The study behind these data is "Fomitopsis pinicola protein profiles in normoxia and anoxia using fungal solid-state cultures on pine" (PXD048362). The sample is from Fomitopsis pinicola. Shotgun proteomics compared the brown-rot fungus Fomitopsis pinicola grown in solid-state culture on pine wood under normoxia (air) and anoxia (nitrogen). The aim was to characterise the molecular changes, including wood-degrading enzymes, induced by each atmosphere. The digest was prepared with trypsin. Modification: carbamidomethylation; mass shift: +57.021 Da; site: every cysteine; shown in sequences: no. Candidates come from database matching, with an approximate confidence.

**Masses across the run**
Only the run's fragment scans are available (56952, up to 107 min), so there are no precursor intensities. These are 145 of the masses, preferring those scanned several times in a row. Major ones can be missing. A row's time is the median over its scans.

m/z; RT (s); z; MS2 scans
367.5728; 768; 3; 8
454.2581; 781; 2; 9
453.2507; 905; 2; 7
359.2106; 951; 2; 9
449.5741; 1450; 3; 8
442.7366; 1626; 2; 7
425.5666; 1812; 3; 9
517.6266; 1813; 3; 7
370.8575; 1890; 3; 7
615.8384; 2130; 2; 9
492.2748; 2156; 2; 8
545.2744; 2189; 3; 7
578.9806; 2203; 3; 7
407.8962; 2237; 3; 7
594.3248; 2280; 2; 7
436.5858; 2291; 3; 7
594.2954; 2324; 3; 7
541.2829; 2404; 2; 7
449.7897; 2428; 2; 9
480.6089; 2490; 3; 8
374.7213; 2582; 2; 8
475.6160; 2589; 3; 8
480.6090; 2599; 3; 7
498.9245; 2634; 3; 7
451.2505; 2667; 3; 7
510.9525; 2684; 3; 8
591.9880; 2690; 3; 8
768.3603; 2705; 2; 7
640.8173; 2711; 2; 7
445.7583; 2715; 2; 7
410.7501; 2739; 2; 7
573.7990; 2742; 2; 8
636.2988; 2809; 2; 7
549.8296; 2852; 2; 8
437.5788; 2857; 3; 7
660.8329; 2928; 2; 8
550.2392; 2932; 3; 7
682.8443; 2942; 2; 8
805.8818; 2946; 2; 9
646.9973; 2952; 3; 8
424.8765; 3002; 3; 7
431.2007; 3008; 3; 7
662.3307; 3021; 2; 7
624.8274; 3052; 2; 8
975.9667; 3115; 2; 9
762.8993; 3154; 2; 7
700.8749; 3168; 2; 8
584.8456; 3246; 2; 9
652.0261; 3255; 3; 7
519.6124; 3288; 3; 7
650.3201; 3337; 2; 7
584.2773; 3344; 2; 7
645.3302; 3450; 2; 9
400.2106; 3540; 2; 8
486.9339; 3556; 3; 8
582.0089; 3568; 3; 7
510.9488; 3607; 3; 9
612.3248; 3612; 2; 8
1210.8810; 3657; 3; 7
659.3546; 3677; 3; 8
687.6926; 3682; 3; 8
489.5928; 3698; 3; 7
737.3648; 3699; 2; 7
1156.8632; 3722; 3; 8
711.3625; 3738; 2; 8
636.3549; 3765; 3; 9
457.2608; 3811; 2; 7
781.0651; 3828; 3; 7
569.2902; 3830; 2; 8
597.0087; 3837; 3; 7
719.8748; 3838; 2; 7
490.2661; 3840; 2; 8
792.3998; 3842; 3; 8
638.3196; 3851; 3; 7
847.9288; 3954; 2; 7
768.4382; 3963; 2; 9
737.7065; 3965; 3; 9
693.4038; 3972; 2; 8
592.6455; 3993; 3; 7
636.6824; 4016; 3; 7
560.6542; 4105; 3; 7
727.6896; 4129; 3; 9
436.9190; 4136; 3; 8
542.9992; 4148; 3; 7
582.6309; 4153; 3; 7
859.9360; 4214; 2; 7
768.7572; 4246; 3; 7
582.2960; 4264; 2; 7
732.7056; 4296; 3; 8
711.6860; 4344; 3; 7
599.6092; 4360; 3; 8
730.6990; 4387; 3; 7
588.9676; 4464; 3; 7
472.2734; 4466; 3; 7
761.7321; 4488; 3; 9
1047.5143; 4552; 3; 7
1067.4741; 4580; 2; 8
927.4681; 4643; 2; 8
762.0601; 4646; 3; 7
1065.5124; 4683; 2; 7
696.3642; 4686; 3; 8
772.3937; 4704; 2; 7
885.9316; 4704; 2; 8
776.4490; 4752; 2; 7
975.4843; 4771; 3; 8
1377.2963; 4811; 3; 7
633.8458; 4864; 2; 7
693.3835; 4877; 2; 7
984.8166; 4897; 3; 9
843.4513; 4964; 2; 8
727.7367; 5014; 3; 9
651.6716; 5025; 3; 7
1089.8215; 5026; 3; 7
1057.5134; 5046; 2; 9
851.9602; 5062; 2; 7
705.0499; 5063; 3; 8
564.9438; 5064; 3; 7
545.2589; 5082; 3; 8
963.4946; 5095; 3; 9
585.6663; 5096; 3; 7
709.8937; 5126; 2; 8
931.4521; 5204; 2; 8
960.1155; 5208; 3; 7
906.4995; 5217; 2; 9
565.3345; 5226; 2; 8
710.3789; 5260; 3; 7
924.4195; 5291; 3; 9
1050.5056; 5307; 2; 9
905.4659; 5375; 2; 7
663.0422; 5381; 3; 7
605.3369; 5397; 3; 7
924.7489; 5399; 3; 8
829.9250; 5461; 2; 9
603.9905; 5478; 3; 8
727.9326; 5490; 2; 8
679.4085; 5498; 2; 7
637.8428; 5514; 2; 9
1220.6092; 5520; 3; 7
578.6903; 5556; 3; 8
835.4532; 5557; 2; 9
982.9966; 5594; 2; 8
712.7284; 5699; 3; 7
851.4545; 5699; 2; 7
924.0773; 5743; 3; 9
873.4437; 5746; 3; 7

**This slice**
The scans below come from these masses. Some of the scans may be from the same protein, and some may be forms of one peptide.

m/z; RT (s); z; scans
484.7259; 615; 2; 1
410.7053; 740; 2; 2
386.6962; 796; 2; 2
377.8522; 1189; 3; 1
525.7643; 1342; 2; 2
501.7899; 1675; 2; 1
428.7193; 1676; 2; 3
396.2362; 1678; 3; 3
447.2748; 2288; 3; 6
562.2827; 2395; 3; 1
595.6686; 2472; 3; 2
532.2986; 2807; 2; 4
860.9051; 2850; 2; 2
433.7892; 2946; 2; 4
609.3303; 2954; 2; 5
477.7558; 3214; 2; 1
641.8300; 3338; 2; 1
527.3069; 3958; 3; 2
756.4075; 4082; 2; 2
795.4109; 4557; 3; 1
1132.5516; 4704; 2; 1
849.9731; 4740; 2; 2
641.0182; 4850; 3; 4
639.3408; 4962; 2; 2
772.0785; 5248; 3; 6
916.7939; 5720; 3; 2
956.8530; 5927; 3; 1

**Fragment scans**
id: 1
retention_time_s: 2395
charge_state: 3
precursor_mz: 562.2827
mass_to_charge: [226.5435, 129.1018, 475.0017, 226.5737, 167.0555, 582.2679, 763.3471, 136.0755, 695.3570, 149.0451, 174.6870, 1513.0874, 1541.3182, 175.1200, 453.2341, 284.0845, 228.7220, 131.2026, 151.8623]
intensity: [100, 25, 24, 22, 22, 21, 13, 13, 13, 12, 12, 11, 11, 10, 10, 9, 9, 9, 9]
Fragment ions: 763.35 y8, 453.23 b4, 582.27 b5, 695.36 b6, 129.10 y1-18
Candidate peptides:
1. AHLMEIQVNGGSVSDK 90%
Source protein: 60S ribosomal protein L3 (FOMPIDRAFT_1022664, S8FN91, Fomitopsis schrenkii)

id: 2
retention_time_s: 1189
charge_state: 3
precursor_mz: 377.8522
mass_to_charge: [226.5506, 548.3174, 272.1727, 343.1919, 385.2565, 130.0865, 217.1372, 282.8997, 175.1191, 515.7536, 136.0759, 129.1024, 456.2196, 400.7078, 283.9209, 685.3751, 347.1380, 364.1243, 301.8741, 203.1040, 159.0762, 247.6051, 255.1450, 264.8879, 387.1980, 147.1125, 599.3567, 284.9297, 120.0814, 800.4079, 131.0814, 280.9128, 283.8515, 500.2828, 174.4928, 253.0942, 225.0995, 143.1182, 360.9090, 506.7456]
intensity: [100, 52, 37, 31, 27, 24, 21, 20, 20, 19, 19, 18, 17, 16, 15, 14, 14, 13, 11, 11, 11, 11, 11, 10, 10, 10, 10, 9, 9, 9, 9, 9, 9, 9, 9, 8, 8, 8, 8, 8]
Fragment ions: 175.12 y1, 272.17 y2, 385.26 y3, 548.32 y4, 685.38 y5, 343.19 y5^2, 800.41 y6, 400.71 y6^2, 515.75 y8^2, 203.10 b2, 255.15 y2-17, 456.22 y7-18^2, 506.75 y8-18^2, 225.10 int DH-28, 253.09 int DH, 136.08 imm Y
Candidate peptides:
1. TTEDHYLPR 99%
Source protein: Glutamine-dependent NAD(+) synthetase (FOMPIDRAFT_159416, S8FI56, Fomitopsis schrenkii)

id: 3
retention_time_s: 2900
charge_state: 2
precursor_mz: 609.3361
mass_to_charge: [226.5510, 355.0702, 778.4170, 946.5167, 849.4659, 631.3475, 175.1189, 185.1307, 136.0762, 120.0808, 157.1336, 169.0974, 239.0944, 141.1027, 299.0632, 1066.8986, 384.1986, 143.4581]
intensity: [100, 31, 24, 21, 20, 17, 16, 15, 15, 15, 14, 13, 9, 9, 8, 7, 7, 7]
Fragment ions: 175.12 y1, 631.35 y6, 778.42 y7, 849.47 y8, 946.52 y9, 185.13 b2, 157.13 a2, 141.10 int PA-28, 169.10 int PA, 120.08 imm F
Candidate peptides:
1. ALSPAFSNAAIR 99%
Source protein: Cytochrome P450 (FOMPIDRAFT_87477, S8DRB5, Fomitopsis schrenkii)

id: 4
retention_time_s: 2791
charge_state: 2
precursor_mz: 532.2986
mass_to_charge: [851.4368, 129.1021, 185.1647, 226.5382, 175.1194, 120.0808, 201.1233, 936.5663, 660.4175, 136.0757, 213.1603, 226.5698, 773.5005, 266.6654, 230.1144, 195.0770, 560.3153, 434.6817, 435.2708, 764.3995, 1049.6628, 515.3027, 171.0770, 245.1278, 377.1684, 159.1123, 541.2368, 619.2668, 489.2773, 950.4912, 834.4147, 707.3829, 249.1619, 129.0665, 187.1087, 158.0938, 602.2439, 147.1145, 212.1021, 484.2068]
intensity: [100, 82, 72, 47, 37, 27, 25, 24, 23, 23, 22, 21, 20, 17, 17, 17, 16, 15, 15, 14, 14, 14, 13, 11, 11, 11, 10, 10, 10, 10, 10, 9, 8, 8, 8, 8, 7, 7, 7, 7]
Fragment ions: 175.12 y1, 489.28 y4, 560.32 y5, 707.38 y6, 764.40 y7, 851.44 y8, 213.16 b2, 158.09 y1-17, 834.41 y8-17, 185.16 a2, 159.11 int VS-28, 187.11 int VS, 201.12 int SL, 120.08 imm F
Candidate peptides:
1. LVSGFASLNR 75%
2. IVSGFASLNR 25%
Mass alone cannot separate the I and L versions.
Source protein: NAD-binding protein (FOMPIDRAFT_1041084, S8FUM8, Fomitopsis schrenkii)

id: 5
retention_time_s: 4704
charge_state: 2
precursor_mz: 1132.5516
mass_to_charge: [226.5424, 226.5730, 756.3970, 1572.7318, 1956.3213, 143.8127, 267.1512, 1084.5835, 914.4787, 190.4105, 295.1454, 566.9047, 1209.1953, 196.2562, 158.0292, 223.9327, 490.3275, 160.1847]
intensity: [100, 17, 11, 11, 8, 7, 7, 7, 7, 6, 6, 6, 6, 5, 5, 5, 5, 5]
Fragment ions: 756.40 y7, 914.48 y9, 1084.58 y11, 1572.73 y16, 295.15 b2, 267.15 a2
Candidate peptides:
1. FFVNAINGSDDGLGTPQGALRD 60%
2. another sequence or form 40%
Source protein: NAD-binding protein (FOMPIDRAFT_1041084, S8FUM8, Fomitopsis schrenkii), if the peptide is right

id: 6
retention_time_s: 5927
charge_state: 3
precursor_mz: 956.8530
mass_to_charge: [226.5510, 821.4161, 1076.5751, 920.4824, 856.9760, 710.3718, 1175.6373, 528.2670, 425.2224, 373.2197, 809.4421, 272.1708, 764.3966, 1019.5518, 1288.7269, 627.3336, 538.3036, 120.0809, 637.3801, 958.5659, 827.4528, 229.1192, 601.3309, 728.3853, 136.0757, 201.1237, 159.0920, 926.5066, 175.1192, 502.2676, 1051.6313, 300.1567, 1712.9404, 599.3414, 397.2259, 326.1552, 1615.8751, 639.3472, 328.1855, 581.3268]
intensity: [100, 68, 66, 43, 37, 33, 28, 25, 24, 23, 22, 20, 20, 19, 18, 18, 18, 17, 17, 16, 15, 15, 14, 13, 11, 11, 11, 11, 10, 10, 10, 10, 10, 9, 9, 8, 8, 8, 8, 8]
Fragment ions: 175.12 y1, 272.17 y2, 373.22 y3, 502.27 y4, 601.33 y5, 764.40 y6, 821.42 y7, 920.48 y8, 1019.55 y9, 1076.58 y10, 1175.64 y11, 1288.73 y12, 1615.88 y15, 1712.94 y16, 856.98 y16^2, 229.12 b2, 328.19 b3, 528.27 b5, 627.33 b6, 728.39 b7, 827.45 b8, 710.37 b7-18, 809.44 b8-18, 201.12 a2, 599.34 a6, 300.16 int VEA, 326.16 int PPM, 425.22 int PPMV, 538.30 int PPMVI, 136.08 imm Y
Candidate peptides:
1. EVVEAVTVVETPPMVIVGVVGYVETPR 99%
Source protein: 60S ribosomal protein L3 (FOMPIDRAFT_1022664, S8FN91, Fomitopsis schrenkii)

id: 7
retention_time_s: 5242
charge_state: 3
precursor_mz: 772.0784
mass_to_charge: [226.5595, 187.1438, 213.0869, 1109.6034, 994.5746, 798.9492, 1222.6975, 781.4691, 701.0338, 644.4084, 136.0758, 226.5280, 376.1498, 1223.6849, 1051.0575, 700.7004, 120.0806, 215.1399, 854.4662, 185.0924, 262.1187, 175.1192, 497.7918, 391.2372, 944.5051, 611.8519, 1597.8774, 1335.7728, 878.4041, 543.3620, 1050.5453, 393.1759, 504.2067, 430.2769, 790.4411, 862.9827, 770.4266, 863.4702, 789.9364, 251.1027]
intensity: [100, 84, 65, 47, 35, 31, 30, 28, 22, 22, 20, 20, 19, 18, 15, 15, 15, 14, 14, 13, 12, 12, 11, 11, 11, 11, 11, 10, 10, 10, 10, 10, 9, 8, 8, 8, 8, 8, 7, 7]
Fragment ions: 175.12 y1, 430.28 y4, 543.36 y5, 644.41 y6, 781.47 y7, 391.24 y7^2, 994.57 y10, 497.79 y10^2, 1109.60 y11, 1222.70 y12, 611.85 y12^2, 1335.77 y13, 770.43 y15^2, 798.95 y16^2, 862.98 y17^2, 944.51 y18^2, 1050.55 y20^2, 700.70 y20^3, 215.14 b2, 789.94 y16-18^2, 790.44 y16-17^2, 854.47 y17-17^2, 187.14 a2, 185.09 int PD-28, 213.09 int PD, 262.12 int GGF, 376.15 int PDY, 504.21 int PDYQ, 120.08 imm F, 136.08 imm Y, 701.03 y20^3 13C
Candidate peptides:
1. TIPDYQGGFLLDGGVHTLAALR 99%
Source protein: NAD-binding protein (FOMPIDRAFT_1041084, S8FUM8, Fomitopsis schrenkii)

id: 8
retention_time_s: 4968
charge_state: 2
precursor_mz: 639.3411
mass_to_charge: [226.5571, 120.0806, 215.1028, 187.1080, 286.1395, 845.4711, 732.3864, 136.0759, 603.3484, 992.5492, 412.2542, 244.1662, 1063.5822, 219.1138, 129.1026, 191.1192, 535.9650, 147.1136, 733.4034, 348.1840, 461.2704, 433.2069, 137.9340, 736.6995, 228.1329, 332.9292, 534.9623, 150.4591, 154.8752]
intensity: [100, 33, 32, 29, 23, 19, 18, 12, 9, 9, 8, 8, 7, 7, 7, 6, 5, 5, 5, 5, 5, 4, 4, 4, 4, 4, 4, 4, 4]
Fragment ions: 147.11 y1, 348.18 y3, 461.27 y4, 603.35 y6, 732.39 y7, 845.47 y8, 992.55 y9, 1063.58 y10, 215.10 b2, 286.14 b3, 433.21 b4, 129.10 y1-18, 187.11 a2, 191.12 int AF-28, 219.11 int AF, 228.13 int LN, 120.08 imm F
Candidate peptides:
1. DVAFIEAALNSK 99%
Source protein: NAD-binding protein (FOMPIDRAFT_1041084, S8FUM8, Fomitopsis schrenkii)

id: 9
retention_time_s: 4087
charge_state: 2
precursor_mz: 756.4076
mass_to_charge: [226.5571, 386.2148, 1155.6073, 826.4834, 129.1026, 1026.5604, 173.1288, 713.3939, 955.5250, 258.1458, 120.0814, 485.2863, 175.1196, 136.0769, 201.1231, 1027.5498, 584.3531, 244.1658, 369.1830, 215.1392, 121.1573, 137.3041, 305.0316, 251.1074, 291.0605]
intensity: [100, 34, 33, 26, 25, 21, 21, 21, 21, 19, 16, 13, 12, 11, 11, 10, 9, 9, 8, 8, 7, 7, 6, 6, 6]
Fragment ions: 175.12 y1, 386.21 y4, 485.29 y5, 584.35 y6, 713.39 y7, 826.48 y8, 955.53 y9, 1026.56 y10, 1155.61 y11, 201.12 b2, 258.15 b3, 1027.55 b10, 369.18 y4-17, 173.13 a2
Candidate peptides:
1. SLGVEAELEVVPGGR 99%
Source protein: Uncharacterized protein (FOMPIDRAFT_63286, S8EGC0, Fomitopsis schrenkii)

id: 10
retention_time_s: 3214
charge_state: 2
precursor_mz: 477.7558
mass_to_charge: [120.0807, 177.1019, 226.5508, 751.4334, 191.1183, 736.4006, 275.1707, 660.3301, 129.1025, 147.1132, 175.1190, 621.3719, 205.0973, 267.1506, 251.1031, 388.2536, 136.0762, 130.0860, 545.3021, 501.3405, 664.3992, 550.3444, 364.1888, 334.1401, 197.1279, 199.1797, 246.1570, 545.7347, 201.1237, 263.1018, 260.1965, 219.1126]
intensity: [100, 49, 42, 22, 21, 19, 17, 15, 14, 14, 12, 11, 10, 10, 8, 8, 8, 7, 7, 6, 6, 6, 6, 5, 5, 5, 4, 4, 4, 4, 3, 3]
Fragment ions: 175.12 y1, 621.37 y5, 736.40 y6, 219.11 b2, 334.14 b3, 191.12 a2, 263.10 int FD, 120.08 imm F, 136.08 imm Y
Candidate peptides:
1. AFDALYVR 95%
Source protein: Meiotically up-regulated protein Msb1/Mug8 domain-containing protein (FOMPIDRAFT_1060869, S8E7G0, Fomitopsis schrenkii)
Looks chimeric with: GFSYIIGAK [z=2] - 147.11 y1, 205.10 b2, 275.17 y3, 388.25 y4, 501.34 y5, 664.40 y6, 751.43 y7

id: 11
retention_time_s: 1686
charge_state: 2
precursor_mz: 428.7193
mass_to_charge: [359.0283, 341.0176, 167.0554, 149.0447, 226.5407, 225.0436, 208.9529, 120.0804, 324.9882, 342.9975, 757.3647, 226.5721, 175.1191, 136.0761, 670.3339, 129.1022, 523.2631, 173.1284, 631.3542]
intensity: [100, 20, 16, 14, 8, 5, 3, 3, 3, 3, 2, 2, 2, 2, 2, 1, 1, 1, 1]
Fragment ions: 175.12 y1, 523.26 y4, 670.33 y5, 757.36 y6, 120.08 imm F, 136.08 imm Y
Candidate peptides:
1. VSFYNAR 90%
Source protein: NAD-binding protein (FOMPIDRAFT_1041084, S8FUM8, Fomitopsis schrenkii)

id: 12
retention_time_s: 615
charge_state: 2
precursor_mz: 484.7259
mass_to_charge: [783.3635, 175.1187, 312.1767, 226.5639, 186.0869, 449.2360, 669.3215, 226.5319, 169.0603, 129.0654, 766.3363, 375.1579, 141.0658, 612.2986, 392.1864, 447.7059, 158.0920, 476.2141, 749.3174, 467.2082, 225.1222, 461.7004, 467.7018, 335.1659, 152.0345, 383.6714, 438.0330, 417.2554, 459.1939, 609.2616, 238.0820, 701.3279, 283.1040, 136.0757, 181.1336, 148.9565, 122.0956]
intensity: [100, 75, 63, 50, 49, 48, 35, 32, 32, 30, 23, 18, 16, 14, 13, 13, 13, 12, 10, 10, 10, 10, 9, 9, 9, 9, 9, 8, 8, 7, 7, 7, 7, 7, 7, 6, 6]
Fragment ions: 175.12 y1, 312.18 y2, 449.24 y3, 612.30 y4, 669.32 y5, 335.17 y5^2, 783.36 y6, 392.19 y6^2, 186.09 b2, 766.34 y6-17, 383.67 y6-17^2, 447.71 y7-17^2, 169.06 b2-17, 283.10 b3-17, 158.09 a2, 476.21 precursor-17^2, 136.08 imm Y
Candidate peptides:
1. GQNGYHHR 99%
Source protein: 60S ribosomal protein L3 (FOMPIDRAFT_1022664, S8FN91, Fomitopsis schrenkii)

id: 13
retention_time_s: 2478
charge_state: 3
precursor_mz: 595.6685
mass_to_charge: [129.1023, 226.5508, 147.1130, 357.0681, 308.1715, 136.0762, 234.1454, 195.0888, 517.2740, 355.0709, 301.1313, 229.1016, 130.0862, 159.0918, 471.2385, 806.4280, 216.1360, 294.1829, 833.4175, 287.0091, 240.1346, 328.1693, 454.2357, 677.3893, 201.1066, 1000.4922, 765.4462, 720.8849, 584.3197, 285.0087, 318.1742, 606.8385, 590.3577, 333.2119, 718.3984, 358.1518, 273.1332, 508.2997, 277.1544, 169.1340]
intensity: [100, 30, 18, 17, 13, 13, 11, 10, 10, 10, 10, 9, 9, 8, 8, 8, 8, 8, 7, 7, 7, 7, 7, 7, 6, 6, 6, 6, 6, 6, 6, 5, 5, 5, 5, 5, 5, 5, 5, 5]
Fragment ions: 147.11 y1, 765.45 y7, 508.30 y9^2, 454.24 b8^2, 129.10 y1-18, 130.09 y1-17, 136.08 imm Y
Candidate peptides:
1. DDSKKPVHLTAILGYK 90%
Source protein: 60S ribosomal protein L3 (FOMPIDRAFT_1022664, S8FN91, Fomitopsis schrenkii)

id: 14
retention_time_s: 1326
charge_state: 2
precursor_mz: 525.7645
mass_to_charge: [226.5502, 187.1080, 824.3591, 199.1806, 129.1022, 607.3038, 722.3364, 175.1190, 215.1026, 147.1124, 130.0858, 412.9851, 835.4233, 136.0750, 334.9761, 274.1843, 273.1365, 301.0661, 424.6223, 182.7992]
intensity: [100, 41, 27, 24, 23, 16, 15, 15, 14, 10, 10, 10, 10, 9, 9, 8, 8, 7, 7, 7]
Fragment ions: none
Candidate peptides: unknown

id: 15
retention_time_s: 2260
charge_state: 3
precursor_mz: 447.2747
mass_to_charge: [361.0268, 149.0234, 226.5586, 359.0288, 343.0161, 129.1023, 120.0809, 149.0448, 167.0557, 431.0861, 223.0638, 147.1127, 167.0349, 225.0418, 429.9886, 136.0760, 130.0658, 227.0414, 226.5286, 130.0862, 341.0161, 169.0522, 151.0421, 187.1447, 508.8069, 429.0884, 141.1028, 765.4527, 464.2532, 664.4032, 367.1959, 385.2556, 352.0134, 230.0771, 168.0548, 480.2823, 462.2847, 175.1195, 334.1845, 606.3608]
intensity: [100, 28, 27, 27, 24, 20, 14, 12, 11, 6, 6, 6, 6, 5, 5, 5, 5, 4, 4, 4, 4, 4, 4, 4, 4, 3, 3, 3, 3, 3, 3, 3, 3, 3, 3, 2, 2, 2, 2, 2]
Fragment ions: 147.11 y1, 367.20 y3, 480.28 y4, 664.40 y6, 765.45 y7, 606.36 y11^2, 462.28 b4, 129.10 y1-18, 130.09 y1-17, 136.08 imm Y
Candidate peptides:
1. KPVHLTAILGYK 90%
Source protein: 60S ribosomal protein L3 (FOMPIDRAFT_1022664, S8FN91, Fomitopsis schrenkii)

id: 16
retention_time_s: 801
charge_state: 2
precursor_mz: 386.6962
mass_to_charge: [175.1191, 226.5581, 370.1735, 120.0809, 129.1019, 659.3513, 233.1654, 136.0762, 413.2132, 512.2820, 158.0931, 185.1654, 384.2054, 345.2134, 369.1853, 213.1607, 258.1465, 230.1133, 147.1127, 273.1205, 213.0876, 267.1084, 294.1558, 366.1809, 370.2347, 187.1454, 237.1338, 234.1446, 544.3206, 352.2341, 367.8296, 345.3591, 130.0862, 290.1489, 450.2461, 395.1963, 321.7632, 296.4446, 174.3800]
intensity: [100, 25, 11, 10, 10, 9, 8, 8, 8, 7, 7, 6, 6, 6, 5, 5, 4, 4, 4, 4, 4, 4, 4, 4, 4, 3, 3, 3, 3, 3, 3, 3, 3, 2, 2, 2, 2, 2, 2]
Fragment ions: none
Candidate peptides: unknown

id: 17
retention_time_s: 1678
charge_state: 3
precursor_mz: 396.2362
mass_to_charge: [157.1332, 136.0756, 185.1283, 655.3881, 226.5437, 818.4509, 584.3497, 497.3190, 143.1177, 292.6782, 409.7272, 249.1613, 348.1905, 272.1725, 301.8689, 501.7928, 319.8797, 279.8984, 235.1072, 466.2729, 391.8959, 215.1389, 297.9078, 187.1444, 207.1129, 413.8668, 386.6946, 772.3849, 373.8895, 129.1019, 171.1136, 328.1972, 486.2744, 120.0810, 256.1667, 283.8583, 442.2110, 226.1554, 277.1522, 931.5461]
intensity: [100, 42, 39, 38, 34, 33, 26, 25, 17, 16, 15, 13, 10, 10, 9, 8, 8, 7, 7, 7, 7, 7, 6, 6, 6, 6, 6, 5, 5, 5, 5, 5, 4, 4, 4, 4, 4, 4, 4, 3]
Fragment ions: 272.17 y2, 497.32 y4, 249.16 y4^2, 584.35 y5, 292.68 y5^2, 655.39 y6, 328.20 y6^2, 818.45 y7, 409.73 y7^2, 931.55 y8, 466.27 y8^2, 501.79 y9^2, 185.13 b2, 256.17 b3, 157.13 a2, 207.11 int YA-28, 226.16 int PK, 235.11 int YA, 277.15 int LY, 348.19 int ALY, 136.08 imm Y
Candidate peptides:
1. ALALYASPKPR 99%
Source protein: Uncharacterized protein (FOMPIDRAFT_63286, S8EGC0, Fomitopsis schrenkii)

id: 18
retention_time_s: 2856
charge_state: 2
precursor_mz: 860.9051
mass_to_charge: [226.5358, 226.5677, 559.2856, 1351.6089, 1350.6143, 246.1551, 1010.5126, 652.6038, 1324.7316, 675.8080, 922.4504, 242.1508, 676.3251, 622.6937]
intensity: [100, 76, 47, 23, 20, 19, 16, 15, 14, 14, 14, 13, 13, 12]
Fragment ions: 246.16 y2, 559.29 y5, 922.45 y8, 1350.61 y12, 675.81 y12^2, 242.15 b3, 1351.61 y12 13C
Candidate peptides:
1. IAGEPEDSSYIPTDAR 90%
Source protein: Glutamine-dependent NAD(+) synthetase (FOMPIDRAFT_159416, S8FI56, Fomitopsis schrenkii)

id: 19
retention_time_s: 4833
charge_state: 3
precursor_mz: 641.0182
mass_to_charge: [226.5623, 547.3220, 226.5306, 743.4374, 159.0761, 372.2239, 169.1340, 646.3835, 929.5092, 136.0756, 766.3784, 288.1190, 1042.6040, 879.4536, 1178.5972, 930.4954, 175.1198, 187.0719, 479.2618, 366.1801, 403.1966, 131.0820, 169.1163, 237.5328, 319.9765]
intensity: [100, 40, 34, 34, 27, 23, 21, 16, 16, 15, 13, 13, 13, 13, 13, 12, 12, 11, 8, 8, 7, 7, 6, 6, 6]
Fragment ions: 175.12 y1, 547.32 y5, 646.38 y6, 743.44 y7, 372.22 y7^2, 929.51 y9, 1042.60 y10, 159.08 b2, 288.12 b3, 766.38 b7, 879.45 b8, 1178.60 b11, 131.08 a2, 187.07 int GE, 366.18 int LDH, 479.26 int LLDH
Candidate peptides:
1. TGELLDHILGEPVSATLR 99%
Source protein: Uncharacterized protein (FOMPIDRAFT_63286, S8EGC0, Fomitopsis schrenkii)

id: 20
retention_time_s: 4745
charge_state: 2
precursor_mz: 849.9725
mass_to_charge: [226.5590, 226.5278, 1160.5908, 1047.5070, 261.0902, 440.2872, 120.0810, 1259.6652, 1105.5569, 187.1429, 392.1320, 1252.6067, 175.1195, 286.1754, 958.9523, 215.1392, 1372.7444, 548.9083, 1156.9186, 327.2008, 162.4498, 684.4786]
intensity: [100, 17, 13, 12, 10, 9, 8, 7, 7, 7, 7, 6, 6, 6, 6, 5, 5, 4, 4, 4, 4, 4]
Fragment ions: 175.12 y1, 1047.51 y10, 1160.59 y11, 1259.67 y12, 1372.74 y13, 327.20 b4, 440.29 b5
Candidate peptides:
1. VGGLLVLGSANVDESLR 90%
Source protein: Glutamine-dependent NAD(+) synthetase (FOMPIDRAFT_159416, S8FI56, Fomitopsis schrenkii)

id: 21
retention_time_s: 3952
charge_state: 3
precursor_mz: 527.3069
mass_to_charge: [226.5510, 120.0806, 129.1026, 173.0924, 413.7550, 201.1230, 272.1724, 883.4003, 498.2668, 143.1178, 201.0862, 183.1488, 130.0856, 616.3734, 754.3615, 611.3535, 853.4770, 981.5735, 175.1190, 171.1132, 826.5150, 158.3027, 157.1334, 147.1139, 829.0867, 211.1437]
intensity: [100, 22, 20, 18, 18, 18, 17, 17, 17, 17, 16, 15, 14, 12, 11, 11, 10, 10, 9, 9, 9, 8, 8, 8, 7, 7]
Fragment ions: 175.12 y1, 272.17 y2, 498.27 y4, 611.35 y5, 853.48 y7, 981.57 y8, 201.09 b2, 173.09 a2
Candidate peptides:
1. AELATIKLEIPEPR 99%
Source protein: Meiotically up-regulated protein Msb1/Mug8 domain-containing protein (FOMPIDRAFT_1060869, S8E7G0, Fomitopsis schrenkii)

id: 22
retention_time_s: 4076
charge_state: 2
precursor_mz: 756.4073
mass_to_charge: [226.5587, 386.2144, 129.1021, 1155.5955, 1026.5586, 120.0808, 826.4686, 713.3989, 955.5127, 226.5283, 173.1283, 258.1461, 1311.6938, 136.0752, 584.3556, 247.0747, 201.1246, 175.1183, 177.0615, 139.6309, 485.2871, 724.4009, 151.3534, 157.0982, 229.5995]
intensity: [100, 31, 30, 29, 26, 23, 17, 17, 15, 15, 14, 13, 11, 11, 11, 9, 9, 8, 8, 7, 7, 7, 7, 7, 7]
The same precursor as scan 9 and at about the same time. Recurring here: that scan's y4, y5, y6, y7, y8, y9, y10 and y11.
Fragment ions: 175.12 y1, 386.21 y4, 485.29 y5, 584.36 y6, 713.40 y7, 826.47 y8, 955.51 y9, 1026.56 y10, 1155.60 y11, 1311.69 y13, 201.12 b2, 258.15 b3, 173.13 a2, 129.10 int GV-28, 157.10 int GV
Candidate peptides:
1. SLGVEAELEVVPGGR 99%
Source protein: Uncharacterized protein (FOMPIDRAFT_63286, S8EGC0, Fomitopsis schrenkii)

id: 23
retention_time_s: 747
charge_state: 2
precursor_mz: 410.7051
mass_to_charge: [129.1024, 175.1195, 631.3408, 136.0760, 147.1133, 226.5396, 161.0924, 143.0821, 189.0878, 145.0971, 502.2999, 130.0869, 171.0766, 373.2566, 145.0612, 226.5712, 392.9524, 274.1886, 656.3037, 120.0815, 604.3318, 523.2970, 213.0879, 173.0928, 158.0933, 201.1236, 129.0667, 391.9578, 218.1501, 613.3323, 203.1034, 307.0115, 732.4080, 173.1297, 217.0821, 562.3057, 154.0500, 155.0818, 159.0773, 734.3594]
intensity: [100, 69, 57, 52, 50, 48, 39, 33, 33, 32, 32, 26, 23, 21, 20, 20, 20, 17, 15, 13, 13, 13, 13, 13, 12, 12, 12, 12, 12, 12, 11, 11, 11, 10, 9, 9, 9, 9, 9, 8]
Fragment ions: none
Candidate peptides: unknown

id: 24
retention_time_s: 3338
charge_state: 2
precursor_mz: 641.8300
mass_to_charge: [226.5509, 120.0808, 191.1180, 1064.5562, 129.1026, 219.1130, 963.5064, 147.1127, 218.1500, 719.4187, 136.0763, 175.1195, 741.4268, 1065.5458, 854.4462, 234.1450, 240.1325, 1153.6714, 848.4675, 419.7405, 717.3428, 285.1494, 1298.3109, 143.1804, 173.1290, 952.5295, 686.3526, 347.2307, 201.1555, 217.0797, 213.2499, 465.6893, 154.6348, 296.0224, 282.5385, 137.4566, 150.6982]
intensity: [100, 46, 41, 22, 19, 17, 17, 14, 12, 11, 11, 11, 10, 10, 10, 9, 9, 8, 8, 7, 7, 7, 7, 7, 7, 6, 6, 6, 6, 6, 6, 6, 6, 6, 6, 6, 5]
Fragment ions: 147.11 y1, 234.15 y2, 347.23 y3, 719.42 y7, 848.47 y8, 963.51 y9, 1064.56 y10, 219.11 b2, 129.10 y1-18, 191.12 a2, 120.08 imm F
Candidate peptides:
1. AFTDETTGLLSK 99%
Source protein: Meiotically up-regulated protein Msb1/Mug8 domain-containing protein (FOMPIDRAFT_1060869, S8E7G0, Fomitopsis schrenkii)

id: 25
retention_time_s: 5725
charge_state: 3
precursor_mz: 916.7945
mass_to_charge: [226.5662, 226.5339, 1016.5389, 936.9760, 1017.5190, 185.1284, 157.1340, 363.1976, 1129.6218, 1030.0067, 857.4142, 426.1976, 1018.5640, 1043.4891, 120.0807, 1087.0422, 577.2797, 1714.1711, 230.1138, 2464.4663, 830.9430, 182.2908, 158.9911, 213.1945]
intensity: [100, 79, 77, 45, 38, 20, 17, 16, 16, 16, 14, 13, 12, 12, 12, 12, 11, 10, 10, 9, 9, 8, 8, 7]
Fragment ions: 363.20 y3, 1016.54 y10, 1129.62 y11, 936.98 y18^2, 1030.01 y20^2, 185.13 b2, 577.28 b5, 1043.49 b10-17, 157.13 a2, 120.08 imm F
Candidate peptides:
1. ALMNFLADPSFSTSHLPAGLSLDSTR 90%
Source protein: Uncharacterized protein (FOMPIDRAFT_63286, S8EGC0, Fomitopsis schrenkii)

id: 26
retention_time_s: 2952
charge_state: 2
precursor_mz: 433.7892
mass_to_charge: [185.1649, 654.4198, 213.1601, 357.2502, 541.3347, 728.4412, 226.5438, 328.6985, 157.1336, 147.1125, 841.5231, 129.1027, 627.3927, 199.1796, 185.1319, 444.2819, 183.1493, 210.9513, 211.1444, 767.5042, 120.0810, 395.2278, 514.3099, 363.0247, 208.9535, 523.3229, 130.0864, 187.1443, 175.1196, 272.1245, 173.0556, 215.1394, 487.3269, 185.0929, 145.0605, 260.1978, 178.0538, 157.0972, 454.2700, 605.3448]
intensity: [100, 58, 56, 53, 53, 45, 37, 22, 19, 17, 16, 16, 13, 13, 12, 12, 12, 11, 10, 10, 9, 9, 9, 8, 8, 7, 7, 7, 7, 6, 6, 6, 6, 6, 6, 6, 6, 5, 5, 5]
Fragment ions: 147.11 y1, 260.20 y2, 357.25 y3, 444.28 y4, 541.33 y5, 654.42 y6, 767.50 y7, 213.16 b2, 129.10 y1-18, 130.09 y1-17, 523.32 y5-18, 185.16 a2, 157.10 int PS-28, 183.15 int LP-28, 185.09 int PS, 211.14 int LP, 395.23 int LPSP
Candidate peptides:
1. VILPSPIK 99%
Source protein: NAD-binding protein (FOMPIDRAFT_1041084, S8FUM8, Fomitopsis schrenkii)

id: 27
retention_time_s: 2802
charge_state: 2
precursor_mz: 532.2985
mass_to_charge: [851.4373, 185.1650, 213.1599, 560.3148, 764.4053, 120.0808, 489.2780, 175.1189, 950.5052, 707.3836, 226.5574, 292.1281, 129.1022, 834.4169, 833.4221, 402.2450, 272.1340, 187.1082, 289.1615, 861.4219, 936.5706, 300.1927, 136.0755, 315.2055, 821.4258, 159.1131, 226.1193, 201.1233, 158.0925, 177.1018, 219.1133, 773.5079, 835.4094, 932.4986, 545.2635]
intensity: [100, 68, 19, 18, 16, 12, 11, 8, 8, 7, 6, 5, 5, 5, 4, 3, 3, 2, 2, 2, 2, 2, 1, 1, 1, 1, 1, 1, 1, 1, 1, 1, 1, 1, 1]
Fragment ions: 175.12 y1, 289.16 y2, 402.25 y3, 489.28 y4, 560.31 y5, 707.38 y6, 764.41 y7, 851.44 y8, 950.51 y9, 213.16 b2, 300.19 b3, 158.09 y1-17, 272.13 y2-17, 833.42 y8-18, 834.42 y8-17, 932.50 y9-18, 185.17 a2, 159.11 int VS-28, 187.11 int VS, 201.12 int SL, 219.11 int FA, 292.13 int SGF, 120.08 imm F
Candidate peptides:
1. LVSGFASLNR 75%
2. IVSGFASLNR 25%
Mass alone cannot separate the I and L versions.
Source protein: NAD-binding protein (FOMPIDRAFT_1041084, S8FUM8, Fomitopsis schrenkii)

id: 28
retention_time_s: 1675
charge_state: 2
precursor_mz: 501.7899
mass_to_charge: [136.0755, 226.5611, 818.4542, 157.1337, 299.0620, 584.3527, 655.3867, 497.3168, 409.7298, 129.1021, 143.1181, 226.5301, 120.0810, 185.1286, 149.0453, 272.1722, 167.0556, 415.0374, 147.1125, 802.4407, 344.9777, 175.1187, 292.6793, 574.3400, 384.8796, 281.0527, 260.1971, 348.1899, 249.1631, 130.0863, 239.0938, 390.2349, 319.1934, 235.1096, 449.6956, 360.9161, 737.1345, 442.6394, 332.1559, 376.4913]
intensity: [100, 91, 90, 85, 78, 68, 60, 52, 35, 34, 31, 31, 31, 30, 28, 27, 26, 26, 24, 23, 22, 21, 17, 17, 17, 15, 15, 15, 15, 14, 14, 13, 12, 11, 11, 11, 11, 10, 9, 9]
Compared with scan 17, this peptide measures about 184.12 Da lighter. Recurring here: that scan's y2, y4, y4^2, y5, y5^2, y6, y7 and y7^2.
Fragment ions: 175.12 y1, 272.17 y2, 497.32 y4, 249.16 y4^2, 584.35 y5, 292.68 y5^2, 655.39 y6, 818.45 y7, 409.73 y7^2, 185.13 b2, 348.19 b3, 319.19 y6-18^2, 157.13 a2, 235.11 int YA, 136.08 imm Y
Candidate peptides:
1. ALYASPKPR 99%
Source protein: Uncharacterized protein (FOMPIDRAFT_63286, S8EGC0, Fomitopsis schrenkii)

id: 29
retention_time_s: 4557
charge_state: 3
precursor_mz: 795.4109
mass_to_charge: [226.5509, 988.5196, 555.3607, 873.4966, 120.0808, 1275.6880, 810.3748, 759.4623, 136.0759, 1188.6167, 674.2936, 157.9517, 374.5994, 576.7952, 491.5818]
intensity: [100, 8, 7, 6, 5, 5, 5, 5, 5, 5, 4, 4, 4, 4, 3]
Fragment ions: 555.36 y5, 759.46 y7, 873.50 y8, 988.52 y9, 1188.62 y11, 1275.69 y12, 810.37 b8-18, 120.08 imm F
Candidate peptides:
1. QQAAATEQPALSTVDNGFPVLAR 90%
Source protein: Meiotically up-regulated protein Msb1/Mug8 domain-containing protein (FOMPIDRAFT_1060869, S8E7G0, Fomitopsis schrenkii)

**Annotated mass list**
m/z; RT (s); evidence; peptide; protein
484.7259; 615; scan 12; GQNGYHHR; 60S ribosomal protein L3 (S8FN91)
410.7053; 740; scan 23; no label; -
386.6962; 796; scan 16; no label; -
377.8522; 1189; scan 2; TTEDHYLPR; Glutamine-dependent NAD(+) synthetase (S8FI56)
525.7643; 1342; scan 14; no label; -
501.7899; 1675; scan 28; ALYASPKPR; Uncharacterized protein (S8EGC0)
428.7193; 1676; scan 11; VSFYNAR; NAD-binding protein (S8FUM8)
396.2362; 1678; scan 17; ALALYASPKPR; Uncharacterized protein (S8EGC0)
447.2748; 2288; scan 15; KPVHLTAILGYK; 60S ribosomal protein L3 (S8FN91)
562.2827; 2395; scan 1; AHLMEIQVNGGSVSDK; 60S ribosomal protein L3 (S8FN91)
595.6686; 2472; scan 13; DDSKKPVHLTAILGYK; 60S ribosomal protein L3 (S8FN91)
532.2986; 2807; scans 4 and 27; LVSGFASLNR (I or L uncertain); NAD-binding protein (S8FUM8)
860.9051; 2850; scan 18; IAGEPEDSSYIPTDAR; Glutamine-dependent NAD(+) synthetase (S8FI56)
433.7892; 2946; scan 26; VILPSPIK; NAD-binding protein (S8FUM8)
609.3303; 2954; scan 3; ALSPAFSNAAIR; Cytochrome P450 (S8DRB5)
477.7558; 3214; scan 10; AFDALYVR; Meiotically up-regulated protein Msb1/Mug8 domain-containing protein (S8E7G0)
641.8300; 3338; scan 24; AFTDETTGLLSK; Meiotically up-regulated protein Msb1/Mug8 domain-containing protein (S8E7G0)
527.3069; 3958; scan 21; AELATIKLEIPEPR; Meiotically up-regulated protein Msb1/Mug8 domain-containing protein (S8E7G0)
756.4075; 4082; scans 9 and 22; SLGVEAELEVVPGGR; Uncharacterized protein (S8EGC0)
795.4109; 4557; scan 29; QQAAATEQPALSTVDNGFPVLAR; Meiotically up-regulated protein Msb1/Mug8 domain-containing protein (S8E7G0)
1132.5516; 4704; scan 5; FFVNAINGSDDGLGTPQGALRD (uncertain); NAD-binding protein (S8FUM8), if the peptide is right
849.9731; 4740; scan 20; VGGLLVLGSANVDESLR; Glutamine-dependent NAD(+) synthetase (S8FI56)
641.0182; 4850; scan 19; TGELLDHILGEPVSATLR; Uncharacterized protein (S8EGC0)
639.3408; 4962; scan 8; DVAFIEAALNSK; NAD-binding protein (S8FUM8)
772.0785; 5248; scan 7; TIPDYQGGFLLDGGVHTLAALR; NAD-binding protein (S8FUM8)
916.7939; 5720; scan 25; ALMNFLADPSFSTSHLPAGLSLDSTR; Uncharacterized protein (S8EGC0)
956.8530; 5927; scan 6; EVVEAVTVVETPPMVIVGVVGYVETPR; 60S ribosomal protein L3 (S8FN91)

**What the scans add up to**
- Scans 1, 6, 12, 13 and 15: 5 peptides of 60S ribosomal protein L3 (FOMPIDRAFT_1022664, S8FN91, Fomitopsis schrenkii). These scans cover residues 35-50, 71-97, 177-192 and 269-276 of its 388 residues.
- Scans 2, 18 and 20: 3 peptides of Glutamine-dependent NAD(+) synthetase (FOMPIDRAFT_159416, S8FI56, Fomitopsis schrenkii). These scans cover residues 137-145, 402-417 and 518-534 of its 719 residues.
- Scans 4, 7, 8, 11, 26 and 27: 5 peptides of NAD-binding protein (FOMPIDRAFT_1041084, S8FUM8, Fomitopsis schrenkii). These scans cover residues 166-172, 190-229 and 354-365 of its 378 residues. Scan 5 may belong here too.
- Scans 9, 17, 19, 22, 25 and 28: 5 peptides of Uncharacterized protein (FOMPIDRAFT_63286, S8EGC0, Fomitopsis schrenkii). These scans cover residues 79-104, 119-129, 206-223 and 279-293 of its 337 residues.
- Scans 10, 21, 24 and 29: 4 peptides of Meiotically up-regulated protein Msb1/Mug8 domain-containing protein (FOMPIDRAFT_1060869, S8E7G0, Fomitopsis schrenkii). These scans cover residues 388-395, 440-474 and 482-495 of its 1129 residues.